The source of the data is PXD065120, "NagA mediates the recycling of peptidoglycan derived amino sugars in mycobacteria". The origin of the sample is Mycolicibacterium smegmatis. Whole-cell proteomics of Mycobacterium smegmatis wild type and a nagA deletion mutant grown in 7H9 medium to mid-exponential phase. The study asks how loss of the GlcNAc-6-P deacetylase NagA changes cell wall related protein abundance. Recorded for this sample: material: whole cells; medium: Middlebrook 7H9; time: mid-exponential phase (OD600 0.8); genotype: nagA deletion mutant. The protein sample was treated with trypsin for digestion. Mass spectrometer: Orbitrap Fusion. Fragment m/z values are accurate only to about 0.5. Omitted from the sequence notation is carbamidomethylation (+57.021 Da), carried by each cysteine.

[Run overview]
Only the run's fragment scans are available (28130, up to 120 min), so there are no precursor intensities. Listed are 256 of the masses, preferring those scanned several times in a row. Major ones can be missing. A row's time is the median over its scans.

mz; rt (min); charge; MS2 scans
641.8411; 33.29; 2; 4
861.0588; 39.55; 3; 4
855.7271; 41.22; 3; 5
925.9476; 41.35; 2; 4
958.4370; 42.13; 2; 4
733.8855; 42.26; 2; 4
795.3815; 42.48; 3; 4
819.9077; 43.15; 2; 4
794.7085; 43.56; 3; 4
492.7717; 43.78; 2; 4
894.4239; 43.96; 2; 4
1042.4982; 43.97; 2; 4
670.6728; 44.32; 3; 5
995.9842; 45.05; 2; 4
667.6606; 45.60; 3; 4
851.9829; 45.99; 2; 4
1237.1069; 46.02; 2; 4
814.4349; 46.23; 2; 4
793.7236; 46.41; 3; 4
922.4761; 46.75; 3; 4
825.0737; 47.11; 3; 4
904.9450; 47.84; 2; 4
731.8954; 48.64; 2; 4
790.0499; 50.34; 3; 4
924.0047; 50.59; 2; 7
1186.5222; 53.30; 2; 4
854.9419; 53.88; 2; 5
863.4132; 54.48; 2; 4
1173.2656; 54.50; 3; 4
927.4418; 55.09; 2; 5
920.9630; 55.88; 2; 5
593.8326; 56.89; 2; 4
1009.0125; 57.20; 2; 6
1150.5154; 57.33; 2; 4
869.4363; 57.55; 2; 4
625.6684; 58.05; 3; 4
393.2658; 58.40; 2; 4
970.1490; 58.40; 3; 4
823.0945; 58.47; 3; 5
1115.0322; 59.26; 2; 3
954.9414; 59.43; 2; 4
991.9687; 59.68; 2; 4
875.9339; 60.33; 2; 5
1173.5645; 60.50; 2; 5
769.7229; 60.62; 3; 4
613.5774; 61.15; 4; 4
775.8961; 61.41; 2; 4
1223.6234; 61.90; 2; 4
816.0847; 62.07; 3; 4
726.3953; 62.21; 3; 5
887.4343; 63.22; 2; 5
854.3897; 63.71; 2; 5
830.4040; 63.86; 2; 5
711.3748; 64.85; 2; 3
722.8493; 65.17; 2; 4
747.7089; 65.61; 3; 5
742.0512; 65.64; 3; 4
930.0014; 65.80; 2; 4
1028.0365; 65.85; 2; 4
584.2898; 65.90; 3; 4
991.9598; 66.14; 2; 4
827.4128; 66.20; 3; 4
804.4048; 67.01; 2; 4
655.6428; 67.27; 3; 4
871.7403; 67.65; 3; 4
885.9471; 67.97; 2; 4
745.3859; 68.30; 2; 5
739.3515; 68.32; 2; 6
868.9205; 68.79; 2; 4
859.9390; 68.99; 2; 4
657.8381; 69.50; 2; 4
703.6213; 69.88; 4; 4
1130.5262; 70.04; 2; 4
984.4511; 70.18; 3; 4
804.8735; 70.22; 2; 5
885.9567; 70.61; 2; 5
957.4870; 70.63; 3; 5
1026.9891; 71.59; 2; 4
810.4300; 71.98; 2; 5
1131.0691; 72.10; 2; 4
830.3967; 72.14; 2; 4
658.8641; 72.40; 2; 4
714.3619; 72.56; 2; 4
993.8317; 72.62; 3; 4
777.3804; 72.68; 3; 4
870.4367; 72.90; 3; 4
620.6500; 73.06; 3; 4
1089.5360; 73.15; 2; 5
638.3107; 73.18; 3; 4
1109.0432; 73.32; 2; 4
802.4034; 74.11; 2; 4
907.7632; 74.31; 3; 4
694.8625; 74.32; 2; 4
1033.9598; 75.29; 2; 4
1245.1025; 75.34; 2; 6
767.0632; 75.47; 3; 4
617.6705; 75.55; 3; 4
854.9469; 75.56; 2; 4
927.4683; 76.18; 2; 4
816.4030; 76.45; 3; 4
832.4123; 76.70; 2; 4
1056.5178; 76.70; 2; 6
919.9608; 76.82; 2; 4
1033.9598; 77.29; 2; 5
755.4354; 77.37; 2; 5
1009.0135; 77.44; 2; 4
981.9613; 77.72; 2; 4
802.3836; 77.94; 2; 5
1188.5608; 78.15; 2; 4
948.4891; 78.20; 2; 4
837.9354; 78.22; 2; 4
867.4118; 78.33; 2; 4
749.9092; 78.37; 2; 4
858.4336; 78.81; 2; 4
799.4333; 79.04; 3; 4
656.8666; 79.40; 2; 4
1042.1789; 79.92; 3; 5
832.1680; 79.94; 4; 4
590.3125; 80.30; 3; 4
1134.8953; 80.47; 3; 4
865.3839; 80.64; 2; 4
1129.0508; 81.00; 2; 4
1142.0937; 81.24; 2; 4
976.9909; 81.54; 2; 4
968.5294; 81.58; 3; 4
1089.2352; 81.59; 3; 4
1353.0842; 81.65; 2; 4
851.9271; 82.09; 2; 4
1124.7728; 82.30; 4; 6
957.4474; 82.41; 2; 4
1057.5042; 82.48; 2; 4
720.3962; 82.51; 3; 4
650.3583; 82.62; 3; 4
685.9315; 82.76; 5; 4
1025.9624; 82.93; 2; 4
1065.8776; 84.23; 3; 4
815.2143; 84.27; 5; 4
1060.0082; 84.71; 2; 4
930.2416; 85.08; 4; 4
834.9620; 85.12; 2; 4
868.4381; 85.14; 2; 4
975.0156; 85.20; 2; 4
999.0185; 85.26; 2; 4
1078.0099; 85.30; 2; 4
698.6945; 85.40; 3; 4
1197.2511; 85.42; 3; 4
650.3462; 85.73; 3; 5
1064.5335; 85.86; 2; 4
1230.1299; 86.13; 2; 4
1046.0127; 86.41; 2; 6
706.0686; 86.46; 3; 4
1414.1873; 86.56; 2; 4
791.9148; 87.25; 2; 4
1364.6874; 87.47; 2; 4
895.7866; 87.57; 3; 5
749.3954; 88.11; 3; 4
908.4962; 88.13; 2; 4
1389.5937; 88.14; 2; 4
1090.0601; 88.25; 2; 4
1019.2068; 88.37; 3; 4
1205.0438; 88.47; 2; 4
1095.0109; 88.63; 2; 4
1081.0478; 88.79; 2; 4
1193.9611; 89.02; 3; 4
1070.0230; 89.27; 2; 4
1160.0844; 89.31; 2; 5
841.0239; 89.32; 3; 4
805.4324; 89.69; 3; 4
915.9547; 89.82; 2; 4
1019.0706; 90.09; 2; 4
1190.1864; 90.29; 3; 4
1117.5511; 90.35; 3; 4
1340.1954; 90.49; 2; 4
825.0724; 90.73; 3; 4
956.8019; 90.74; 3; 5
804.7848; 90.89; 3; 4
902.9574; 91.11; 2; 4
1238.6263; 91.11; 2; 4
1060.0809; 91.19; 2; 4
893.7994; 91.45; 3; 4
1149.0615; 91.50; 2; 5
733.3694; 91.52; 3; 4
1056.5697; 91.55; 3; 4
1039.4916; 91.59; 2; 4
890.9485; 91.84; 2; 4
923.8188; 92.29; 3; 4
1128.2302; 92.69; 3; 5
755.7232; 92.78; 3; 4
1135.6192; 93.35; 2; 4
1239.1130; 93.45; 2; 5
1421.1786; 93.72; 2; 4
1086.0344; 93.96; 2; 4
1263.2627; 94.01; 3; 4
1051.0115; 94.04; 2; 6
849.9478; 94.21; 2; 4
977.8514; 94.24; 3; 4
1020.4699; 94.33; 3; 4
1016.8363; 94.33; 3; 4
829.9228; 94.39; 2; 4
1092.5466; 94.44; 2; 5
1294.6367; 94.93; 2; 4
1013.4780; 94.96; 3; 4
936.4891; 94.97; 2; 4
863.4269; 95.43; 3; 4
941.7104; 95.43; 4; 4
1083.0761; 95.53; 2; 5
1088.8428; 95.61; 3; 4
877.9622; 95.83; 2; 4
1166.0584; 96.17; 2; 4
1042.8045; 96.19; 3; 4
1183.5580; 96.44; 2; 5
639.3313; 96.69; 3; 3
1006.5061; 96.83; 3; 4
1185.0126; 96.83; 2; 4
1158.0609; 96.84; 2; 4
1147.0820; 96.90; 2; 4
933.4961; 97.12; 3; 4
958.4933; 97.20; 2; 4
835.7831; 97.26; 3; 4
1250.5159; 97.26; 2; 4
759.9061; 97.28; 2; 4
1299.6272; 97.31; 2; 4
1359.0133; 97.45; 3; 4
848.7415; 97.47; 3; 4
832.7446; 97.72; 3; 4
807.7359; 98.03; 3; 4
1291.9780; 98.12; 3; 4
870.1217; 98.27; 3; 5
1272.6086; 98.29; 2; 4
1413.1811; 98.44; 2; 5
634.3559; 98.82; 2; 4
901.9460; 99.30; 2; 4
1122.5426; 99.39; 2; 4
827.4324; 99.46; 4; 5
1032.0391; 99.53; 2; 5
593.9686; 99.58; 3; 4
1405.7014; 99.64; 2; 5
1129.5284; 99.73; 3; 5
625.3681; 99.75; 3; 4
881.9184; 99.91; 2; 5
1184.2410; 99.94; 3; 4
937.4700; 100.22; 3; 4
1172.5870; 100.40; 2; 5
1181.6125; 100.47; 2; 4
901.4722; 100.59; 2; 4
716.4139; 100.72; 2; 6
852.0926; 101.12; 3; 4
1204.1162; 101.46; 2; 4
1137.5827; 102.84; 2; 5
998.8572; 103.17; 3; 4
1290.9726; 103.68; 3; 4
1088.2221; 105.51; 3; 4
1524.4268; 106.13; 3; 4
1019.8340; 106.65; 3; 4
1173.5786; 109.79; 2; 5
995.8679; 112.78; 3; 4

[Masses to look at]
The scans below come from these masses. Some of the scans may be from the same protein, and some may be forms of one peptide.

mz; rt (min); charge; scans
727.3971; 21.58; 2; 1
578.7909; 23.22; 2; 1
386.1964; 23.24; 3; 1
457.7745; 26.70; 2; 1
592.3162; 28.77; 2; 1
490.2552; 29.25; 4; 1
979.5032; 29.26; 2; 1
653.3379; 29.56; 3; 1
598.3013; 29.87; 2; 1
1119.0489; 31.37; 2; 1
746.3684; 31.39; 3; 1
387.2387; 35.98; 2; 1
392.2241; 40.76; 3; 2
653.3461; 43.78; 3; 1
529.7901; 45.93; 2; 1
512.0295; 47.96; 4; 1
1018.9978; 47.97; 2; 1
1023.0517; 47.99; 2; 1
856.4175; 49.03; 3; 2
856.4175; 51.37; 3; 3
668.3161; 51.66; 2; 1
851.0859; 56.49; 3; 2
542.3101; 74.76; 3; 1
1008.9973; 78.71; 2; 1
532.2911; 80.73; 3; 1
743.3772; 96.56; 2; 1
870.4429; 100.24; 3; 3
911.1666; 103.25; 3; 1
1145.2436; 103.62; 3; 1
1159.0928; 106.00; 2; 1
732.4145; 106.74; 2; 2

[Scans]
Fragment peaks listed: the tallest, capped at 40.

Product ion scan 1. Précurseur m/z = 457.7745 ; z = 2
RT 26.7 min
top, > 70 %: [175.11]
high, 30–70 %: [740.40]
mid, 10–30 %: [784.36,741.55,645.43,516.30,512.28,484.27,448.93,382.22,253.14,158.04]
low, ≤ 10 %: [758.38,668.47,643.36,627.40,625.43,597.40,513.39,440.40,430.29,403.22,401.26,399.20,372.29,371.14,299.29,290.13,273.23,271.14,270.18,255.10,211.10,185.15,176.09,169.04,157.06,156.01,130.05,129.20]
Proposed peptide: LRELIDR (confidence 98%)
Marked peaks: 158.04 y1-NH3+ | 175.11 y1+ | 253.14 b2-NH3+ | 270.18 b2+ | 290.13 y2+ | 371.14 a3+ | 382.22 b3-NH3+ | 399.20 b3+ | 401.26 y6++ | 403.22 y3+ | 448.93 prec-H2O++ | 484.27 a4+ | 512.28 b4+ | 513.39 b4+ 13C | 516.30 y4+ | 597.40 a5+ | 625.43 b5+ | 627.40 y5-H2O+ | 645.43 y5+ | 740.40 b6+ | 741.55 b6+ 13C | 784.36 y6-NH3+

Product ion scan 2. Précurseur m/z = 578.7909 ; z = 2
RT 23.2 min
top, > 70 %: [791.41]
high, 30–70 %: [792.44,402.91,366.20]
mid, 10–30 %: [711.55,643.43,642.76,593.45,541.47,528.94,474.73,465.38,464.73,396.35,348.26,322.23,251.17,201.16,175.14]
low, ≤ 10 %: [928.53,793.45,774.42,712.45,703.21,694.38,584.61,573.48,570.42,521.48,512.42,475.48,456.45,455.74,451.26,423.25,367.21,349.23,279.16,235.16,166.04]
Proposed peptide: DIHPDKEFR (confidence 99%)
Marked peaks: 175.14 y1+ | 201.16 a2+ | 322.23 y2+ | 348.26 b3-H2O+ | 366.20 b3+ | 367.21 b3+ 13C | 396.35 y6++ | 451.26 y3+ | 455.74 y7-H2O++ | 464.73 y7++ | 512.42 y8-H2O++ | 521.48 y8++ | 694.38 y5+ | 774.42 y6-NH3+ | 791.41 y6+ | 792.44 y6+ 13C | 928.53 y7+

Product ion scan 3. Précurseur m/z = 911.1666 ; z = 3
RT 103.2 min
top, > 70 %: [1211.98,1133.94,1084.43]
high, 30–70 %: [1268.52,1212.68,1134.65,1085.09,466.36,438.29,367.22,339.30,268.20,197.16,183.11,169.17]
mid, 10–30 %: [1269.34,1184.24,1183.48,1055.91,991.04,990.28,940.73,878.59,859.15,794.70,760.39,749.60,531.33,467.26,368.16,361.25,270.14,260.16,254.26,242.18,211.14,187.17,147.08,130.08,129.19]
Proposed peptide: VPLGVVGMVYEGRPNVTVDAFGLTLK (confidence 99%)
Marked peaks: 129.19 y1-H2O+ | 147.08 y1+ | 169.17 a2+ | 197.16 b2+ | 242.18 y2-H2O+ | 260.16 y2+ | 361.25 y3+ | 367.22 b4+ | 368.16 b4+ 13C | 438.29 a5+ | 466.36 b5+ | 467.26 b5+ 13C | 531.33 y5+ | 749.60 y7+ | 794.70 y15++ | 859.15 y16++ | 940.73 y17++ | 990.28 y18++ | 1055.91 y19++ | 1084.43 y20++ | 1133.94 y21++ | 1211.98 y23++ | 1268.52 y24++

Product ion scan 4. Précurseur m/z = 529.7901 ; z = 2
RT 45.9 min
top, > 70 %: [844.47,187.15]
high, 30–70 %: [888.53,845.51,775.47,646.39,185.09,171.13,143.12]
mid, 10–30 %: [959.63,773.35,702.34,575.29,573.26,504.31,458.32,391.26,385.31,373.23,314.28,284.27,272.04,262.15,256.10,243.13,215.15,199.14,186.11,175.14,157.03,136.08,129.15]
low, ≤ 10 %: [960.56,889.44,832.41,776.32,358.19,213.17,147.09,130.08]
Proposed peptide: VALEAALEDK (confidence 99%)
Marked peaks: 129.15 y1-H2O+ | 143.12 a2+ | 147.09 y1+ | 171.13 b2+ | 256.10 a3+ | 262.15 y2+ | 284.27 b3+ | 373.23 y3-H2O+ | 385.31 a4+ | 391.26 y3+ | 504.31 y4+ | 575.29 y5+ | 646.39 y6+ | 775.47 y7+ | 776.32 y7+ 13C | 888.53 y8+ | 889.44 y8+ 13C | 959.63 y9+ | 960.56 y9+ 13C

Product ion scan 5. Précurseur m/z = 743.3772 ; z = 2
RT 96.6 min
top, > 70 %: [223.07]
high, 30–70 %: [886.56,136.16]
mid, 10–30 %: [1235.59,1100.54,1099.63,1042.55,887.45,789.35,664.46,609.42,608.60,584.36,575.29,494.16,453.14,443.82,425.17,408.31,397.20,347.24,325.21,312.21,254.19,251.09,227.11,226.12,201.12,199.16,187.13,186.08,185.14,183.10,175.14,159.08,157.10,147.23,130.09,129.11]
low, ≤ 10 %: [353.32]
Proposed peptide: SYSDFPTILDSIK (confidence 99%)
Marked peaks: 129.11 y1-H2O+ | 130.09 y1-NH3+ | 136.16 imm Y | 147.23 y1+ | 223.07 a2+ | 251.09 b2+ | 347.24 y3+ | 425.17 a4+ | 443.82 y8++ | 453.14 b4+ | 575.29 y5+ | 609.42 y11-H2O++ | 789.35 y7+ | 886.56 y8+ | 887.45 y8+ 13C | 1235.59 y11+

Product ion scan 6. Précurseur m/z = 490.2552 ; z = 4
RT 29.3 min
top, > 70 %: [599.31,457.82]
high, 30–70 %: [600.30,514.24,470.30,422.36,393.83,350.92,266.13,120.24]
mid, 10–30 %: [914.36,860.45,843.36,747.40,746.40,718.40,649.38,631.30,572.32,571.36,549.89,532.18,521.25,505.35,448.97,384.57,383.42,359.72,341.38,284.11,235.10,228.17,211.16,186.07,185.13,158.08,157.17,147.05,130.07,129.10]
Proposed peptide: ARIEEFNALAGHEHVHK (confidence 99%)
Marked peaks: 120.24 imm F | 129.10 y1-H2O+ | 147.05 y1+ | 211.16 b2-NH3+ | 228.17 b2+ | 266.13 y2-H2O+ | 284.11 y2+ | 341.38 b3+ | 393.83 y6++ | 422.36 y7++ | 457.82 y8++ | 470.30 b4+ | 505.35 y9-H2O++ | 514.24 y9++ | 571.36 a5+ | 599.31 b5+ | 600.30 b5+ 13C | 631.30 y5-H2O+ | 649.38 y5+ | 718.40 a6+ | 746.40 b6+ | 843.36 y7+ | 860.45 b7+ | 914.36 y8+ or b8-NH3+

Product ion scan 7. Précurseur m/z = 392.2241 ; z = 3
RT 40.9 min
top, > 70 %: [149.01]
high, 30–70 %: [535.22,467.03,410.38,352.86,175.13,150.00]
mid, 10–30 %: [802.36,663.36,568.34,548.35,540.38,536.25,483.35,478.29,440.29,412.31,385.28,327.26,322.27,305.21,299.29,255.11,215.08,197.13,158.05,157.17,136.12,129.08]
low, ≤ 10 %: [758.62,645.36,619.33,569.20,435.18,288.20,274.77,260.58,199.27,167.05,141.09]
Proposed peptide: ELIDRYPLR (confidence 99%)
Marked peaks: 136.12 imm Y | 157.17 y1-H2O+ | 158.05 y1-NH3+ | 175.13 y1+ | 215.08 a2+ | 274.77 y4++ | 288.20 y2+ | 305.21 b5-H2O++ | 352.86 y5++ | 385.28 y3+ | 410.38 y6++ | 467.03 y7++ | 548.35 y4+

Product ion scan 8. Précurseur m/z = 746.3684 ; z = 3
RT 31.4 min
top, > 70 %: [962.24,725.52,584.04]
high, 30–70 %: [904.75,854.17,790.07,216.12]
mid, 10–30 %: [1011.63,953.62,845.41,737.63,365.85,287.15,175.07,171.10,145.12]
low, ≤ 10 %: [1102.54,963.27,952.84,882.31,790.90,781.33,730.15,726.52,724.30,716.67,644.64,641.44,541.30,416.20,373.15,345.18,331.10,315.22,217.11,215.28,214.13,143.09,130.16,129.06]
Proposed peptide: SGAVDTQEPADLREQVHSAAR (confidence 99%)
Marked peaks: 145.12 b2+ | 175.07 y1+ | 216.12 b3+ | 287.15 a4+ | 315.22 b4+ | 541.30 y5+ | 584.04 y10++ | 716.67 y13-H2O++ | 725.52 y13++ | 790.07 y14++ | 845.41 y15-NH3++ or y15-H2O++ | 854.17 y15++ | 904.75 y16++ | 962.24 y17++ | 1011.63 y18++

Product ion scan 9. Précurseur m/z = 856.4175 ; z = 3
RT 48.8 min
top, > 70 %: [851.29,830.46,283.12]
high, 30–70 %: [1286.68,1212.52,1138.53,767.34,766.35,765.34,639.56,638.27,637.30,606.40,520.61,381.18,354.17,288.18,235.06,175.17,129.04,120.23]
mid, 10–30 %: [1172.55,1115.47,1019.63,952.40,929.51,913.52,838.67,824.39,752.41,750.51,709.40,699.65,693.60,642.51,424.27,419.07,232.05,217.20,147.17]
Proposed peptide: LMAGHELVTEGFAPGQVGSSAM(+15.99)PHK (confidence 90%)
Marked peaks: 120.23 imm F | 129.04 y1-H2O+ | 147.17 y1+ | 217.20 a2+ | 288.18 a3+ | 381.18 y3+ | 606.40 y12++ | 752.41 b7+ | 830.46 y8+ | 851.29 b8+ | 929.51 y9+ | 952.40 b9+ | 1138.53 b11+

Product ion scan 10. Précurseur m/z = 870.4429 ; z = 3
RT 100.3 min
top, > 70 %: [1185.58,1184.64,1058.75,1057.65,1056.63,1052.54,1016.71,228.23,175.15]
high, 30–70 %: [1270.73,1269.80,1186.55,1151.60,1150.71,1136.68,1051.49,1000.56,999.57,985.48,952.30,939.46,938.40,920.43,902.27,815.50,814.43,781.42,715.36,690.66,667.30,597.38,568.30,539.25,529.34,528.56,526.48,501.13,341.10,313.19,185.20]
Proposed peptide: SLDHDVLSALVQFGAGPSSMAHTIR (confidence 99%)
Marked peaks: 175.15 y1+ | 526.48 y4+ or b10++ | 568.30 b5+ | 597.38 y5+ | 667.30 b6+ | 815.50 y7+ | 938.40 b9+ | 999.57 y9+ | 1051.49 b10+ | 1056.63 y10+ | 1150.71 b11+ | 1184.64 y12+ | 1185.58 y12+ 13C

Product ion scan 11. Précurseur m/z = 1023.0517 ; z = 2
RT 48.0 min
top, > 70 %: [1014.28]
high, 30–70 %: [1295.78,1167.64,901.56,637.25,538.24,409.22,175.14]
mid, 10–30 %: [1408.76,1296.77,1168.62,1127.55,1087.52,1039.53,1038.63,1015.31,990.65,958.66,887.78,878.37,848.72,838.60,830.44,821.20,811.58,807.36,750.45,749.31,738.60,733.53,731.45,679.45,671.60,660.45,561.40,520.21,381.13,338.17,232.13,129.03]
Proposed peptide: EAAHEVIKEHAVAVALAMR (confidence 99%)
Marked peaks: 175.14 y1+ | 381.13 a4+ | 409.22 b4+ | 520.21 b5-H2O+ | 538.24 b5+ | 561.40 y5+ | 637.25 b6+ | 660.45 y6+ | 731.45 y7+ | 750.45 b7+ | 830.44 y8+ | 878.37 b8+ | 887.78 y16++ | 901.56 y9+ | 958.66 y18++ | 1014.28 prec-H2O++ | 1038.63 y10+ | 1039.53 y10+ 13C | 1127.55 b10-NH3+ | 1167.64 y11+ | 1168.62 y11+ 13C | 1295.78 y12+ | 1296.77 y12+ 13C | 1408.76 y13+

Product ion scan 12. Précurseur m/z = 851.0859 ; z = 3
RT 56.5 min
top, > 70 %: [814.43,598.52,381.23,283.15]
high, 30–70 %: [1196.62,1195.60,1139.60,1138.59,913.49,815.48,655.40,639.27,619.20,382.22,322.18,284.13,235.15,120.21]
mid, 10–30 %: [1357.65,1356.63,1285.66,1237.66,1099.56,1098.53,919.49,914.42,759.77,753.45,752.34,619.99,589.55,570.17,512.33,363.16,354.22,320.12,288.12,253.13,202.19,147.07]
Compared with scan 9, the neutral mass is about 15.99 Da lighter. Shared peaks include scan 9's b7+, b11+, y1+ and y3+. Moved by the same mass, divided by the ion's charge: that scan's y8+ to 814.43, y9+ to 913.49, y12++ to 598.52.
Proposed peptide: LMAGHELVTEGFAPGQVGSSAMPHK (confidence 99%)
Marked peaks: 120.21 imm F | 147.07 y1+ | 284.13 y2+ | 288.12 a3+ | 320.12 b6++ | 363.16 y3-H2O+ | 381.23 y3+ | 382.22 y3+ 13C | 512.33 y4+ | 570.17 b11++ | 598.52 y12++ | 639.27 b6+ | 752.34 b7+ | 814.43 y8+ | 815.48 y8+ 13C | 913.49 y9+ | 914.42 y9+ 13C | 1098.53 y11+ | 1099.56 y11+ 13C | 1138.59 b11+ | 1139.60 b11+ 13C | 1195.60 y12+ | 1285.66 b12+ | 1356.63 b13+

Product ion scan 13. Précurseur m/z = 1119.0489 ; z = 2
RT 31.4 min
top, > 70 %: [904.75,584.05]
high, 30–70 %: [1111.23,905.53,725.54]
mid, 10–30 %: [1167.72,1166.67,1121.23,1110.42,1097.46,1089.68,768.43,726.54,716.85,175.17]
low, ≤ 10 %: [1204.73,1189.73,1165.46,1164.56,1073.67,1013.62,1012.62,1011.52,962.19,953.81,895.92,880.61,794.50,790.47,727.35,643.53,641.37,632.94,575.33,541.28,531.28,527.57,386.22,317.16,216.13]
The same neutral mass as scan 8, at another charge and at about the same time. Recurring here: that scan's b3+, y1+, y5+, y10++, y13++, y16++, y17++ and y18++.
Proposed peptide: SGAVDTQEPADLREQVHSAAR (confidence 99%)
Marked peaks: 175.17 y1+ | 216.13 b3+ | 317.16 y3+ | 386.22 y4-H2O+ | 531.28 b6+ | 541.28 y5+ | 584.05 y10++ | 725.54 y13++ | 768.43 y7+ | 904.75 y16++ | 962.19 y17++ | 1011.52 y18++ | 1166.67 y10+ | 1167.72 y10+ 13C

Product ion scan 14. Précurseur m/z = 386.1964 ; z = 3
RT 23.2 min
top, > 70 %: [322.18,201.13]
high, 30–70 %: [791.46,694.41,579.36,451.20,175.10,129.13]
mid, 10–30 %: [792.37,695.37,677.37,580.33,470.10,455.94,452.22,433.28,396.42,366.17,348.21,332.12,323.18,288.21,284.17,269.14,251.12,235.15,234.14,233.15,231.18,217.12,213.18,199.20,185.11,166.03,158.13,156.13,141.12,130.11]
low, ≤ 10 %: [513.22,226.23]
Same neutral mass as scan 2, in a different charge state and at about the same time. Shared peaks include scan 2's b3+, y1+, y2+, y3+, y5+, y6+ and y6++.
Proposed peptide: DIHPDKEFR (confidence 99%)
Marked peaks: 158.13 y1-NH3+ | 175.10 y1+ | 201.13 a2+ | 226.23 y3++ or y5-H2O+++ | 322.18 y2+ | 366.17 b3+ | 396.42 y6++ | 451.20 y3+ | 452.22 y3+ 13C | 579.36 y4+ | 580.33 y4+ 13C | 677.37 y5-NH3+ | 694.41 y5+ | 695.37 y5+ 13C | 791.46 y6+ | 792.37 y6+ 13C

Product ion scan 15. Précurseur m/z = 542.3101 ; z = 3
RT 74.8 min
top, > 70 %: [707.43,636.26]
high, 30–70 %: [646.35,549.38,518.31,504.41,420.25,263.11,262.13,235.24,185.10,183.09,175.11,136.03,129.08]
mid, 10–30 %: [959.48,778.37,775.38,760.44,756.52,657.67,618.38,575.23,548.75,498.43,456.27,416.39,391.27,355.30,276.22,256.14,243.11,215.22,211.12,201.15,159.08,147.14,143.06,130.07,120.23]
Against scan 4, this peptide measures about 566.34 Da heavier. The peaks in common include that scan's y1+, y2+, y3+, y4+, y5+, y6+, y7+ and y9+.
Proposed peptide: LPLDKVALEAALEDK (confidence 99%)
Marked peaks: 129.08 y1-H2O+ | 147.14 y1+ | 183.09 a2+ | 211.12 b2+ | 262.13 y2+ | 391.27 y3+ | 504.41 y4+ | 549.38 b5-H2O+ | 575.23 y5+ | 646.35 y6+ | 756.52 y14++ | 775.38 y7+ | 959.48 y9+

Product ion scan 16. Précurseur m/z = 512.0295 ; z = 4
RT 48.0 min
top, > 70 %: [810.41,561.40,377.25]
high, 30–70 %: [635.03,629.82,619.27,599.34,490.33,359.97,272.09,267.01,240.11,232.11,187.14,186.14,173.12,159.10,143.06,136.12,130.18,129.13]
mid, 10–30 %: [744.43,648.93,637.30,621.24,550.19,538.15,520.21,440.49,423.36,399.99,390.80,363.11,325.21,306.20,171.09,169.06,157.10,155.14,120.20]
Same neutral mass as scan 11, in a different charge state and at about the same time. The peaks in common include scan 11's b5+, b6+ and y5+.
Proposed peptide: EAAHEVIKEHAVAVALAMR (confidence 90%)
Marked peaks: 157.10 y1-H2O+ | 173.12 a2+ | 272.09 b3+ | 306.20 y2+ | 377.25 y3+ | 490.33 y4+ | 520.21 b5-H2O+ or y10++ | 538.15 b5+ | 561.40 y5+ | 637.30 b6+

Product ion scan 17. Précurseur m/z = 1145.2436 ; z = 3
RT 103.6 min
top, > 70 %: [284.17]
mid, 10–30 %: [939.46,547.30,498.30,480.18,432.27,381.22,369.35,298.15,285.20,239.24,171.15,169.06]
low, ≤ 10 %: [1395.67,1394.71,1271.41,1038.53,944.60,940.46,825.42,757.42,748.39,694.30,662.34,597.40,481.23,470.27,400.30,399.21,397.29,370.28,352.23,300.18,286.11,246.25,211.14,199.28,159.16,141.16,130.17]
Proposed peptide: LGLLPAETVVYTGHGDTTTIGGELVNYDDWVK (confidence 90%)
Marked peaks: 130.17 y1-NH3+ | 159.16 imm W | 171.15 b2+ | 199.28 b4++ | 246.25 y2+ | 284.17 b3+ | 369.35 a4+ | 397.29 b4+ | 432.27 y3+ | 470.27 y7++ | 547.30 y4+ | 662.34 y5+ | 694.30 b7+ | 825.42 y6+ | 939.46 y7+ | 1038.53 y8+ | 1394.71 y12+

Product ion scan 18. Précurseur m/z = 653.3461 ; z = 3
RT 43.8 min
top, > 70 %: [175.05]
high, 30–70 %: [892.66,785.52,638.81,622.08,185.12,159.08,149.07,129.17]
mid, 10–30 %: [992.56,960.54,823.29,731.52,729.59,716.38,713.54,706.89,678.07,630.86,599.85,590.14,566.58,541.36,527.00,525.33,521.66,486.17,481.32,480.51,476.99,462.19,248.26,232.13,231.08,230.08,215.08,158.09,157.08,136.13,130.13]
Proposed peptide: TRRPSVCNAAETLLVDR (confidence 90%)
Marked peaks: 157.08 y1-H2O+ | 175.05 y1+ | 230.08 a2+ | 521.66 b9++ | 622.08 b11++ | 716.38 y6+ | 785.52 b14++ | 892.66 b16++

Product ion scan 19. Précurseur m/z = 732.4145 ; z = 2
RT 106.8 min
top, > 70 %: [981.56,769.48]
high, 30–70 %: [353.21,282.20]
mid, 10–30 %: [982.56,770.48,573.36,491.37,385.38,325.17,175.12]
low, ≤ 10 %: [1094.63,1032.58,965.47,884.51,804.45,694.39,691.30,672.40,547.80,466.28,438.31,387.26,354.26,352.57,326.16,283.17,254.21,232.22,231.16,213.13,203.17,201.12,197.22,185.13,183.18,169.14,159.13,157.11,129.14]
Proposed peptide: QVAALPDPVGEVLR (confidence 99%)
Marked peaks: 157.11 y1-H2O+ | 175.12 y1+ | 282.20 b3-NH3+ | 353.21 b4-NH3+ | 354.26 b4-NH3+ 13C | 385.38 y7++ | 387.26 y3+ | 466.28 b5-NH3+ | 491.37 y9++ | 547.80 y10++ | 573.36 y5+ | 672.40 y6+ | 769.48 y7+ | 770.48 y7+ 13C | 884.51 y8+ | 981.56 y9+ | 982.56 y9+ 13C | 1094.63 y10+

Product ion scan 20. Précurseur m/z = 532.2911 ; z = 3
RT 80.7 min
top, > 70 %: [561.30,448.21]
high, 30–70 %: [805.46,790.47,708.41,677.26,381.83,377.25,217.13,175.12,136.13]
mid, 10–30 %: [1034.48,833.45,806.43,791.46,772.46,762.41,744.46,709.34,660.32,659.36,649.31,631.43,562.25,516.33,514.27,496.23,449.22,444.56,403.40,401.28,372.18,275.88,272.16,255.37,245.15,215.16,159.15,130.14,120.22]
Proposed peptide: ELDRYLPFLATTR (confidence 99%)
Marked peaks: 120.22 imm F | 136.13 imm Y | 175.12 y1+ | 215.16 a2+ | 377.25 y3+ | 403.40 y7++ | 444.56 b7++ | 448.21 y4+ | 449.22 y4+ 13C | 496.23 b4-H2O+ | 514.27 b4+ | 561.30 y5+ | 562.25 y5+ 13C | 649.31 a5+ | 659.36 b5-H2O+ | 677.26 b5+ or y11++ | 708.41 y6+ | 709.34 y6+ 13C | 790.47 b6+ | 791.46 b6+ 13C | 805.46 y7+ | 806.43 y7+ 13C | 1034.48 b8+

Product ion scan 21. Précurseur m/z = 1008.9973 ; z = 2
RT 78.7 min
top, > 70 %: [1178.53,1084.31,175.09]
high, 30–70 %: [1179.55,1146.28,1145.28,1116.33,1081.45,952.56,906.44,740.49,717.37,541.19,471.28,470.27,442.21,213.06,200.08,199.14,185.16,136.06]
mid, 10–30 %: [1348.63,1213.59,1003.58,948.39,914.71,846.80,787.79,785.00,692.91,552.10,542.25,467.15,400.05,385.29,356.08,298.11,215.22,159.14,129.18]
Proposed peptide: AQAELGVAVPDGVVEDYER (confidence 90%)
Marked peaks: 136.06 imm Y | 175.09 y1+ | 400.05 b4+ | 467.15 y3+ | 541.19 y9++ | 740.49 b8+ | 948.39 y8-H2O+ | 1081.45 y9+ | 1178.53 y10+ | 1179.55 y10+ 13C | 1348.63 y12+

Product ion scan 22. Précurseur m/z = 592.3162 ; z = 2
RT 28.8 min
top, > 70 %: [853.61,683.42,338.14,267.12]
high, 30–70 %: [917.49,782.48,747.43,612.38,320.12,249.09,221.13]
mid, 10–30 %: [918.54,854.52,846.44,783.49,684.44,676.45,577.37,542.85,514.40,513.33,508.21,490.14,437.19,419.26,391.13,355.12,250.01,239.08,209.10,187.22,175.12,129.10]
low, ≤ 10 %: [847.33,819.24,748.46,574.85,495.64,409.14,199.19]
Proposed peptide: EHAVAVALAM(+15.99)R (confidence 99%)
Marked peaks: 175.12 y1+ | 239.08 a2+ | 249.09 b2-H2O+ | 267.12 b2+ | 320.12 b3-H2O+ | 338.14 b3+ | 409.14 a4+ | 419.26 b4-H2O+ | 437.19 b4+ | 508.21 b5+ | 577.37 y5+ | 676.45 y6+ | 747.43 y7+ | 748.46 y7+ 13C | 846.44 y8+ | 847.33 y8+ 13C | 917.49 y9+ | 918.54 y9+ 13C

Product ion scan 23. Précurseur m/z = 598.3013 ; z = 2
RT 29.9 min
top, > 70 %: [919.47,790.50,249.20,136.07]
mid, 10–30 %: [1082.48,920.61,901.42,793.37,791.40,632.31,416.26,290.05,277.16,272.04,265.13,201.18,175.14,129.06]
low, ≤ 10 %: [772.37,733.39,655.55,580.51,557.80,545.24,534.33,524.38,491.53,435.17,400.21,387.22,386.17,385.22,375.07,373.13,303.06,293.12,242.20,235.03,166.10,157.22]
Proposed peptide: LYEGTSEIQR (confidence 99%)
Marked peaks: 136.07 imm Y | 157.22 y1-H2O+ | 175.14 y1+ | 249.20 a2+ | 277.16 b2+ | 303.06 y2+ | 416.26 y3+ | 435.17 a4+ | 545.24 y4+ | 632.31 y5+ | 733.39 y6+ | 772.37 y7-H2O+ | 790.50 y7+ | 791.40 y7+ 13C | 901.42 y8-H2O+ | 919.47 y8+ | 920.61 y8+ 13C | 1082.48 y9+

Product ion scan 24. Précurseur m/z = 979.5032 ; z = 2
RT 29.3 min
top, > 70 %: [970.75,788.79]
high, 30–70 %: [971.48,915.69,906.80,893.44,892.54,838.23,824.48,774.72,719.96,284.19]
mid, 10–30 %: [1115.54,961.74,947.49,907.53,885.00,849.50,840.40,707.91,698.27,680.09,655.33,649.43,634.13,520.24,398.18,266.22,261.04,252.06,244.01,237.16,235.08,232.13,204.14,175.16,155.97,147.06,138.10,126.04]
Same neutral mass as scan 6, in a different charge state and at about the same time. Shared peaks include scan 6's y1+, y2+ and y5+.
Proposed peptide: ARIEEFNALAGHEHVHK (confidence 90%)
Marked peaks: 147.06 y1+ | 266.22 y2-H2O+ | 284.19 y2+ | 520.24 y4+ | 649.43 y5+ | 655.33 b12++ | 719.96 b13++ | 838.23 b15++ | 906.80 b16++ | 970.75 prec-H2O++ | 971.48 prec-NH3++ | 1115.54 b10+

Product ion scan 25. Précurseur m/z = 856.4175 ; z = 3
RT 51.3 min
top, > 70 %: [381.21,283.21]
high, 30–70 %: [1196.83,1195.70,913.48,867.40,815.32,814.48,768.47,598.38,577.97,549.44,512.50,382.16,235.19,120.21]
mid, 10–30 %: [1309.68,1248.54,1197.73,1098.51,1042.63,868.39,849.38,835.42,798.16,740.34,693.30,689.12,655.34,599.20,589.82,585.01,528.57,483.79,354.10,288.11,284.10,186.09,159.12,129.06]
Relative to scan 12, this peptide measures about 15.99 Da heavier. The peaks in common include that scan's y3+, y4+, y8+, y9+, y11+, y12+ and y12++. Moved by the same mass, divided by the ion's charge: that scan's b6+ to 655.34, b7+ to 768.47, b11++ to 577.97.
Proposed peptide: LM(+15.99)AGHELVTEGFAPGQVGSSAMPHK (confidence 99%)
Marked peaks: 120.21 imm F | 129.06 y1-H2O+ | 381.21 y3+ | 512.50 y4+ | 549.44 b10++ | 577.97 b11++ | 598.38 y12++ | 655.34 b6+ | 768.47 b7+ | 814.48 y8+ | 849.38 b8-H2O+ | 867.40 b8+ | 868.39 b8+ 13C | 913.48 y9+ | 1098.51 y11+ | 1195.70 y12+ | 1196.83 y12+ 13C | 1248.54 y13-H2O+

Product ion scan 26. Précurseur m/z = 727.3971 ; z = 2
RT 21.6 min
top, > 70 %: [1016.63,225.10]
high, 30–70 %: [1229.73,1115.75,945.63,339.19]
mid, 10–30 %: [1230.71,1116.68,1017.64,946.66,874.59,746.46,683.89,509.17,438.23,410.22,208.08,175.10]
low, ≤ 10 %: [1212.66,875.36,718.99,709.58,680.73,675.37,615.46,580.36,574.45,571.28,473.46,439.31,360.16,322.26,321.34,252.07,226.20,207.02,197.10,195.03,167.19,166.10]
Proposed peptide: SHNVAAQATTLGKR (confidence 99%)
Marked peaks: 175.10 y1+ | 197.10 a2+ | 207.02 b2-H2O+ | 208.08 b2-NH3+ | 225.10 b2+ | 321.34 b3-H2O+ | 322.26 b3-NH3+ | 339.19 b3+ | 360.16 y3+ | 410.22 a4+ | 438.23 b4+ | 439.31 b4+ 13C | 509.17 b5+ or y10++ | 574.45 y5+ | 580.36 b6+ | 615.46 y12++ | 675.37 y6+ | 683.89 y13++ | 746.46 y7+ | 874.59 y8+ | 945.63 y9+ | 946.66 y9+ 13C | 1016.63 y10+ | 1017.64 y10+ 13C | 1115.75 y11+ | 1116.68 y11+ 13C | 1212.66 y12-NH3+ | 1229.73 y12+ | 1230.71 y12+ 13C

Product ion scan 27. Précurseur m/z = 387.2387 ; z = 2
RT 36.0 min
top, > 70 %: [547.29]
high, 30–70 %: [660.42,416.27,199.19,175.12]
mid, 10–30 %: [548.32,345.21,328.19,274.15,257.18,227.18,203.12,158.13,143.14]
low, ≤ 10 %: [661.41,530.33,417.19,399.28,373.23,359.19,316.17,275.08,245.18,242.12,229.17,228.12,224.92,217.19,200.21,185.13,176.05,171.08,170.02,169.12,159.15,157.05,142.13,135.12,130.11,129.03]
Proposed peptide: ILMAAVR (confidence 99%)
Marked peaks: 157.05 y1-H2O+ | 158.13 y1-NH3+ | 175.12 y1+ | 199.19 a2+ | 227.18 b2+ | 257.18 y2-NH3+ | 274.15 y2+ | 328.19 y3-NH3+ | 345.21 y3+ | 399.28 y4-NH3+ | 416.27 y4+ | 417.19 y4+ 13C | 530.33 y5-NH3+ | 547.29 y5+ | 548.32 y5+ 13C | 660.42 y6+ | 661.41 y6+ 13C

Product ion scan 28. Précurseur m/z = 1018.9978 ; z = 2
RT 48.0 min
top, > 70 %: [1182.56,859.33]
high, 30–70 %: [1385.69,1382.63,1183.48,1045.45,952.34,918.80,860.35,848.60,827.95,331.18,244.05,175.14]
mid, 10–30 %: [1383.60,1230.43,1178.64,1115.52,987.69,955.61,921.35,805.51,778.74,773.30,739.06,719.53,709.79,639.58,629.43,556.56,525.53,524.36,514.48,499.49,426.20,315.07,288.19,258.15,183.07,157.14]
Proposed peptide: ALQDAGVTVHADPTEDELR (confidence 99%)
Marked peaks: 157.14 a2+ or y1-H2O+ | 175.14 y1+ | 288.19 y2+ | 514.48 y9-H2O++ | 805.51 y15++ | 859.33 y7+ | 860.35 y7+ 13C | 1045.45 y9+ | 1178.64 b12+ | 1182.56 y10+ | 1183.48 y10+ 13C | 1382.63 y12+ | 1383.60 y12+ 13C

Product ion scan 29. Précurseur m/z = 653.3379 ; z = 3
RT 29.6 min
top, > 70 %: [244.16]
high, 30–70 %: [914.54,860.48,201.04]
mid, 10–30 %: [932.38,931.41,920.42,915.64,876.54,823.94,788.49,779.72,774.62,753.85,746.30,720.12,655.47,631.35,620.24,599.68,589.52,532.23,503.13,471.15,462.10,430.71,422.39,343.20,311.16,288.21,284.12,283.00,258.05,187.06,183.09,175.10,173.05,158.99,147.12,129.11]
Same neutral mass as scan 24, in a different charge state and at about the same time. Recurring here: that scan's b12++, b13++, y1+ and y2+.
Proposed peptide: ARIEEFNALAGHEHVHK (confidence 99%)
Marked peaks: 129.11 y1-H2O+ | 147.12 y1+ | 284.12 y2+ | 422.39 y7++ | 430.71 b7++ | 631.35 y5-H2O+ | 655.47 b12++ | 720.12 b13++ | 746.30 b6+ | 788.49 b14++ | 860.48 b7+ | 914.54 y8+ | 915.64 y8+ 13C | 931.41 b8+

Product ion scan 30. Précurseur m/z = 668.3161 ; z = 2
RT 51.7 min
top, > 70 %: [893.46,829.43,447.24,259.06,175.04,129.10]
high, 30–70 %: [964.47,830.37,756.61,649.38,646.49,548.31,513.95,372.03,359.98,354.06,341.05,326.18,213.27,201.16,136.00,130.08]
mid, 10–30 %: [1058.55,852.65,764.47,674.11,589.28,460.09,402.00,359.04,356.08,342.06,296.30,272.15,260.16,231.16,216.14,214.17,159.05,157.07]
Proposed peptide: EELAPM(+15.99)TPFER (confidence 99%)
Marked peaks: 157.07 y1-H2O+ | 175.04 y1+ | 231.16 a2+ | 259.06 b2+ | 447.24 y7++ | 548.31 y4+ | 649.38 y5+ | 893.46 y7+ | 964.47 y8+

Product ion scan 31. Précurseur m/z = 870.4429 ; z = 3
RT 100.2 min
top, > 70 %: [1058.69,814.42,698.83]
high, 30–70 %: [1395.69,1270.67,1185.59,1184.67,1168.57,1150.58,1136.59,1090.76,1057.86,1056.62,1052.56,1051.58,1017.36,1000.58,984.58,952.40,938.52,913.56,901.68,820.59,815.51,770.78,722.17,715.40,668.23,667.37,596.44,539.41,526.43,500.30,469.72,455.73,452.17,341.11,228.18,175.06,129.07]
Same precursor as scan 10 and at about the same time. The peaks in common include that scan's b6+, b9+, b10+, b11+, y1+, y7+, y10+ and y12+.
Proposed peptide: SLDHDVLSALVQFGAGPSSMAHTIR (confidence 90%)
Marked peaks: 175.06 y1+ | 469.72 b9++ | 500.30 y9++ | 526.43 y4+ | 667.37 b6+ | 815.51 y7+ | 938.52 b9+ | 1051.58 b10+ | 1056.62 y10+ | 1150.58 b11+ | 1184.67 y12+

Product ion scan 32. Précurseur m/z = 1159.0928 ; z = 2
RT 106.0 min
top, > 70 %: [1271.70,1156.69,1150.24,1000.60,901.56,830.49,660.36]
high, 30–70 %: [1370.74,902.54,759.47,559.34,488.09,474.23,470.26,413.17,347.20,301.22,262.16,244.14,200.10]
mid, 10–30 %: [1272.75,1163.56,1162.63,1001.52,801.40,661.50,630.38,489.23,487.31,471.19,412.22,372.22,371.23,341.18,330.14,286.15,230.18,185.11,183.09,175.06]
Proposed peptide: QAFTGAAGDQVDGVVAAVGELVSR (confidence 99%)
Marked peaks: 175.06 y1+ | 183.09 b2-NH3+ | 200.10 b2+ | 244.14 y2-H2O+ | 262.16 y2+ | 330.14 b3-NH3+ | 347.20 b3+ | 474.23 y4+ | 487.31 b5-H2O+ | 559.34 b6-NH3+ | 630.38 b7-NH3+ | 660.36 y6+ | 661.50 y6+ 13C | 759.47 y7+ | 801.40 b9-H2O+ | 830.49 y8+ | 901.56 y9+ | 902.54 y9+ 13C | 1000.60 y10+ | 1001.52 y10+ 13C | 1150.24 prec-H2O++ | 1156.69 y12+ | 1271.70 y13+ | 1272.75 y13+ 13C | 1370.74 y14+

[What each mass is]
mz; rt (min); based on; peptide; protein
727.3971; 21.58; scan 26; SHNVAAQATTLGKR; purB
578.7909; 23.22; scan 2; DIHPDKEFR; Metallo-beta-lactamase family protein (A0R0C8)
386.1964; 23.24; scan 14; DIHPDKEFR; Metallo-beta-lactamase family protein (A0R0C8)
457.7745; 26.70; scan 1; LRELIDR; purB
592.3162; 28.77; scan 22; EHAVAVALAM(+15.99)R; purB
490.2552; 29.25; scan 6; ARIEEFNALAGHEHVHK; purB
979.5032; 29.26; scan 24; ARIEEFNALAGHEHVHK; purB
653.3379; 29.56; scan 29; ARIEEFNALAGHEHVHK; purB
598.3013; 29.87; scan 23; LYEGTSEIQR; Acyl-CoA dehydrogenase (A0QUH1)
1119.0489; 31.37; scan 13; SGAVDTQEPADLREQVHSAAR; proA
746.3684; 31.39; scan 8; SGAVDTQEPADLREQVHSAAR; proA
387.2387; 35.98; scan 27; ILMAAVR; purB
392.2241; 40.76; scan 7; ELIDRYPLR; purB
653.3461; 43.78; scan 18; TRRPSVCNAAETLLVDR; proA
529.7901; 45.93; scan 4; VALEAALEDK; purB
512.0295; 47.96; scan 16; EAAHEVIKEHAVAVALAMR; purB
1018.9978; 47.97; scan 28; ALQDAGVTVHADPTEDELR; proA
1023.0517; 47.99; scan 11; EAAHEVIKEHAVAVALAMR; purB
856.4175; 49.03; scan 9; LMAGHELVTEGFAPGQVGSSAM(+15.99)PHK; purB
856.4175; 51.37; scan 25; LM(+15.99)AGHELVTEGFAPGQVGSSAMPHK; purB
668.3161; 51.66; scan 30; EELAPM(+15.99)TPFER; R3H domain-containing protein (A0R7J6)
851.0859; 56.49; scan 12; LMAGHELVTEGFAPGQVGSSAMPHK; purB
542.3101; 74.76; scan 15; LPLDKVALEAALEDK; purB
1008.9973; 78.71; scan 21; AQAELGVAVPDGVVEDYER; purB
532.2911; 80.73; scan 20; ELDRYLPFLATTR; purB
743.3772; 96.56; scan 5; SYSDFPTILDSIK; Metallo-beta-lactamase family protein (A0R0C8)
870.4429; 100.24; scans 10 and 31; SLDHDVLSALVQFGAGPSSMAHTIR; purB
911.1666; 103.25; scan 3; VPLGVVGMVYEGRPNVTVDAFGLTLK; proA
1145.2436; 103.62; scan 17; LGLLPAETVVYTGHGDTTTIGGELVNYDDWVK; Metallo-beta-lactamase family protein (A0R0C8)
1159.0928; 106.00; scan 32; QAFTGAAGDQVDGVVAAVGELVSR; purB
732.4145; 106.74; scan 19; QVAALPDPVGEVLR; proA

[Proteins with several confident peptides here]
- Scans 1, 4, 6, 7, 9, 10, 11, 12, 15, 16, 20, 21, 22, 24, 25, 26, 27, 29, 31 and 32: 14 peptides of Adenylosuccinate lyase (purB, A0R4I6). These scans cover residues 41-59, 82-98, 148-161, 176-186, 236-285, 362-381, 387-405 and 423-461 of its 474 residues.
- Scans 2, 5, 14 and 17: 3 peptides of Metallo-beta-lactamase family protein (MSMEG_4342, A0R0C8). These scans cover residues 98-106, 161-173 and 176-207 of its 210 residues.
- Scans 3, 8, 13, 18, 19 and 28: 5 peptides of Gamma-glutamyl phosphate reductase (proA, A0R115). These scans cover residues 9-29, 104-117, 132-157, 269-285 and 298-316 of its 424 residues.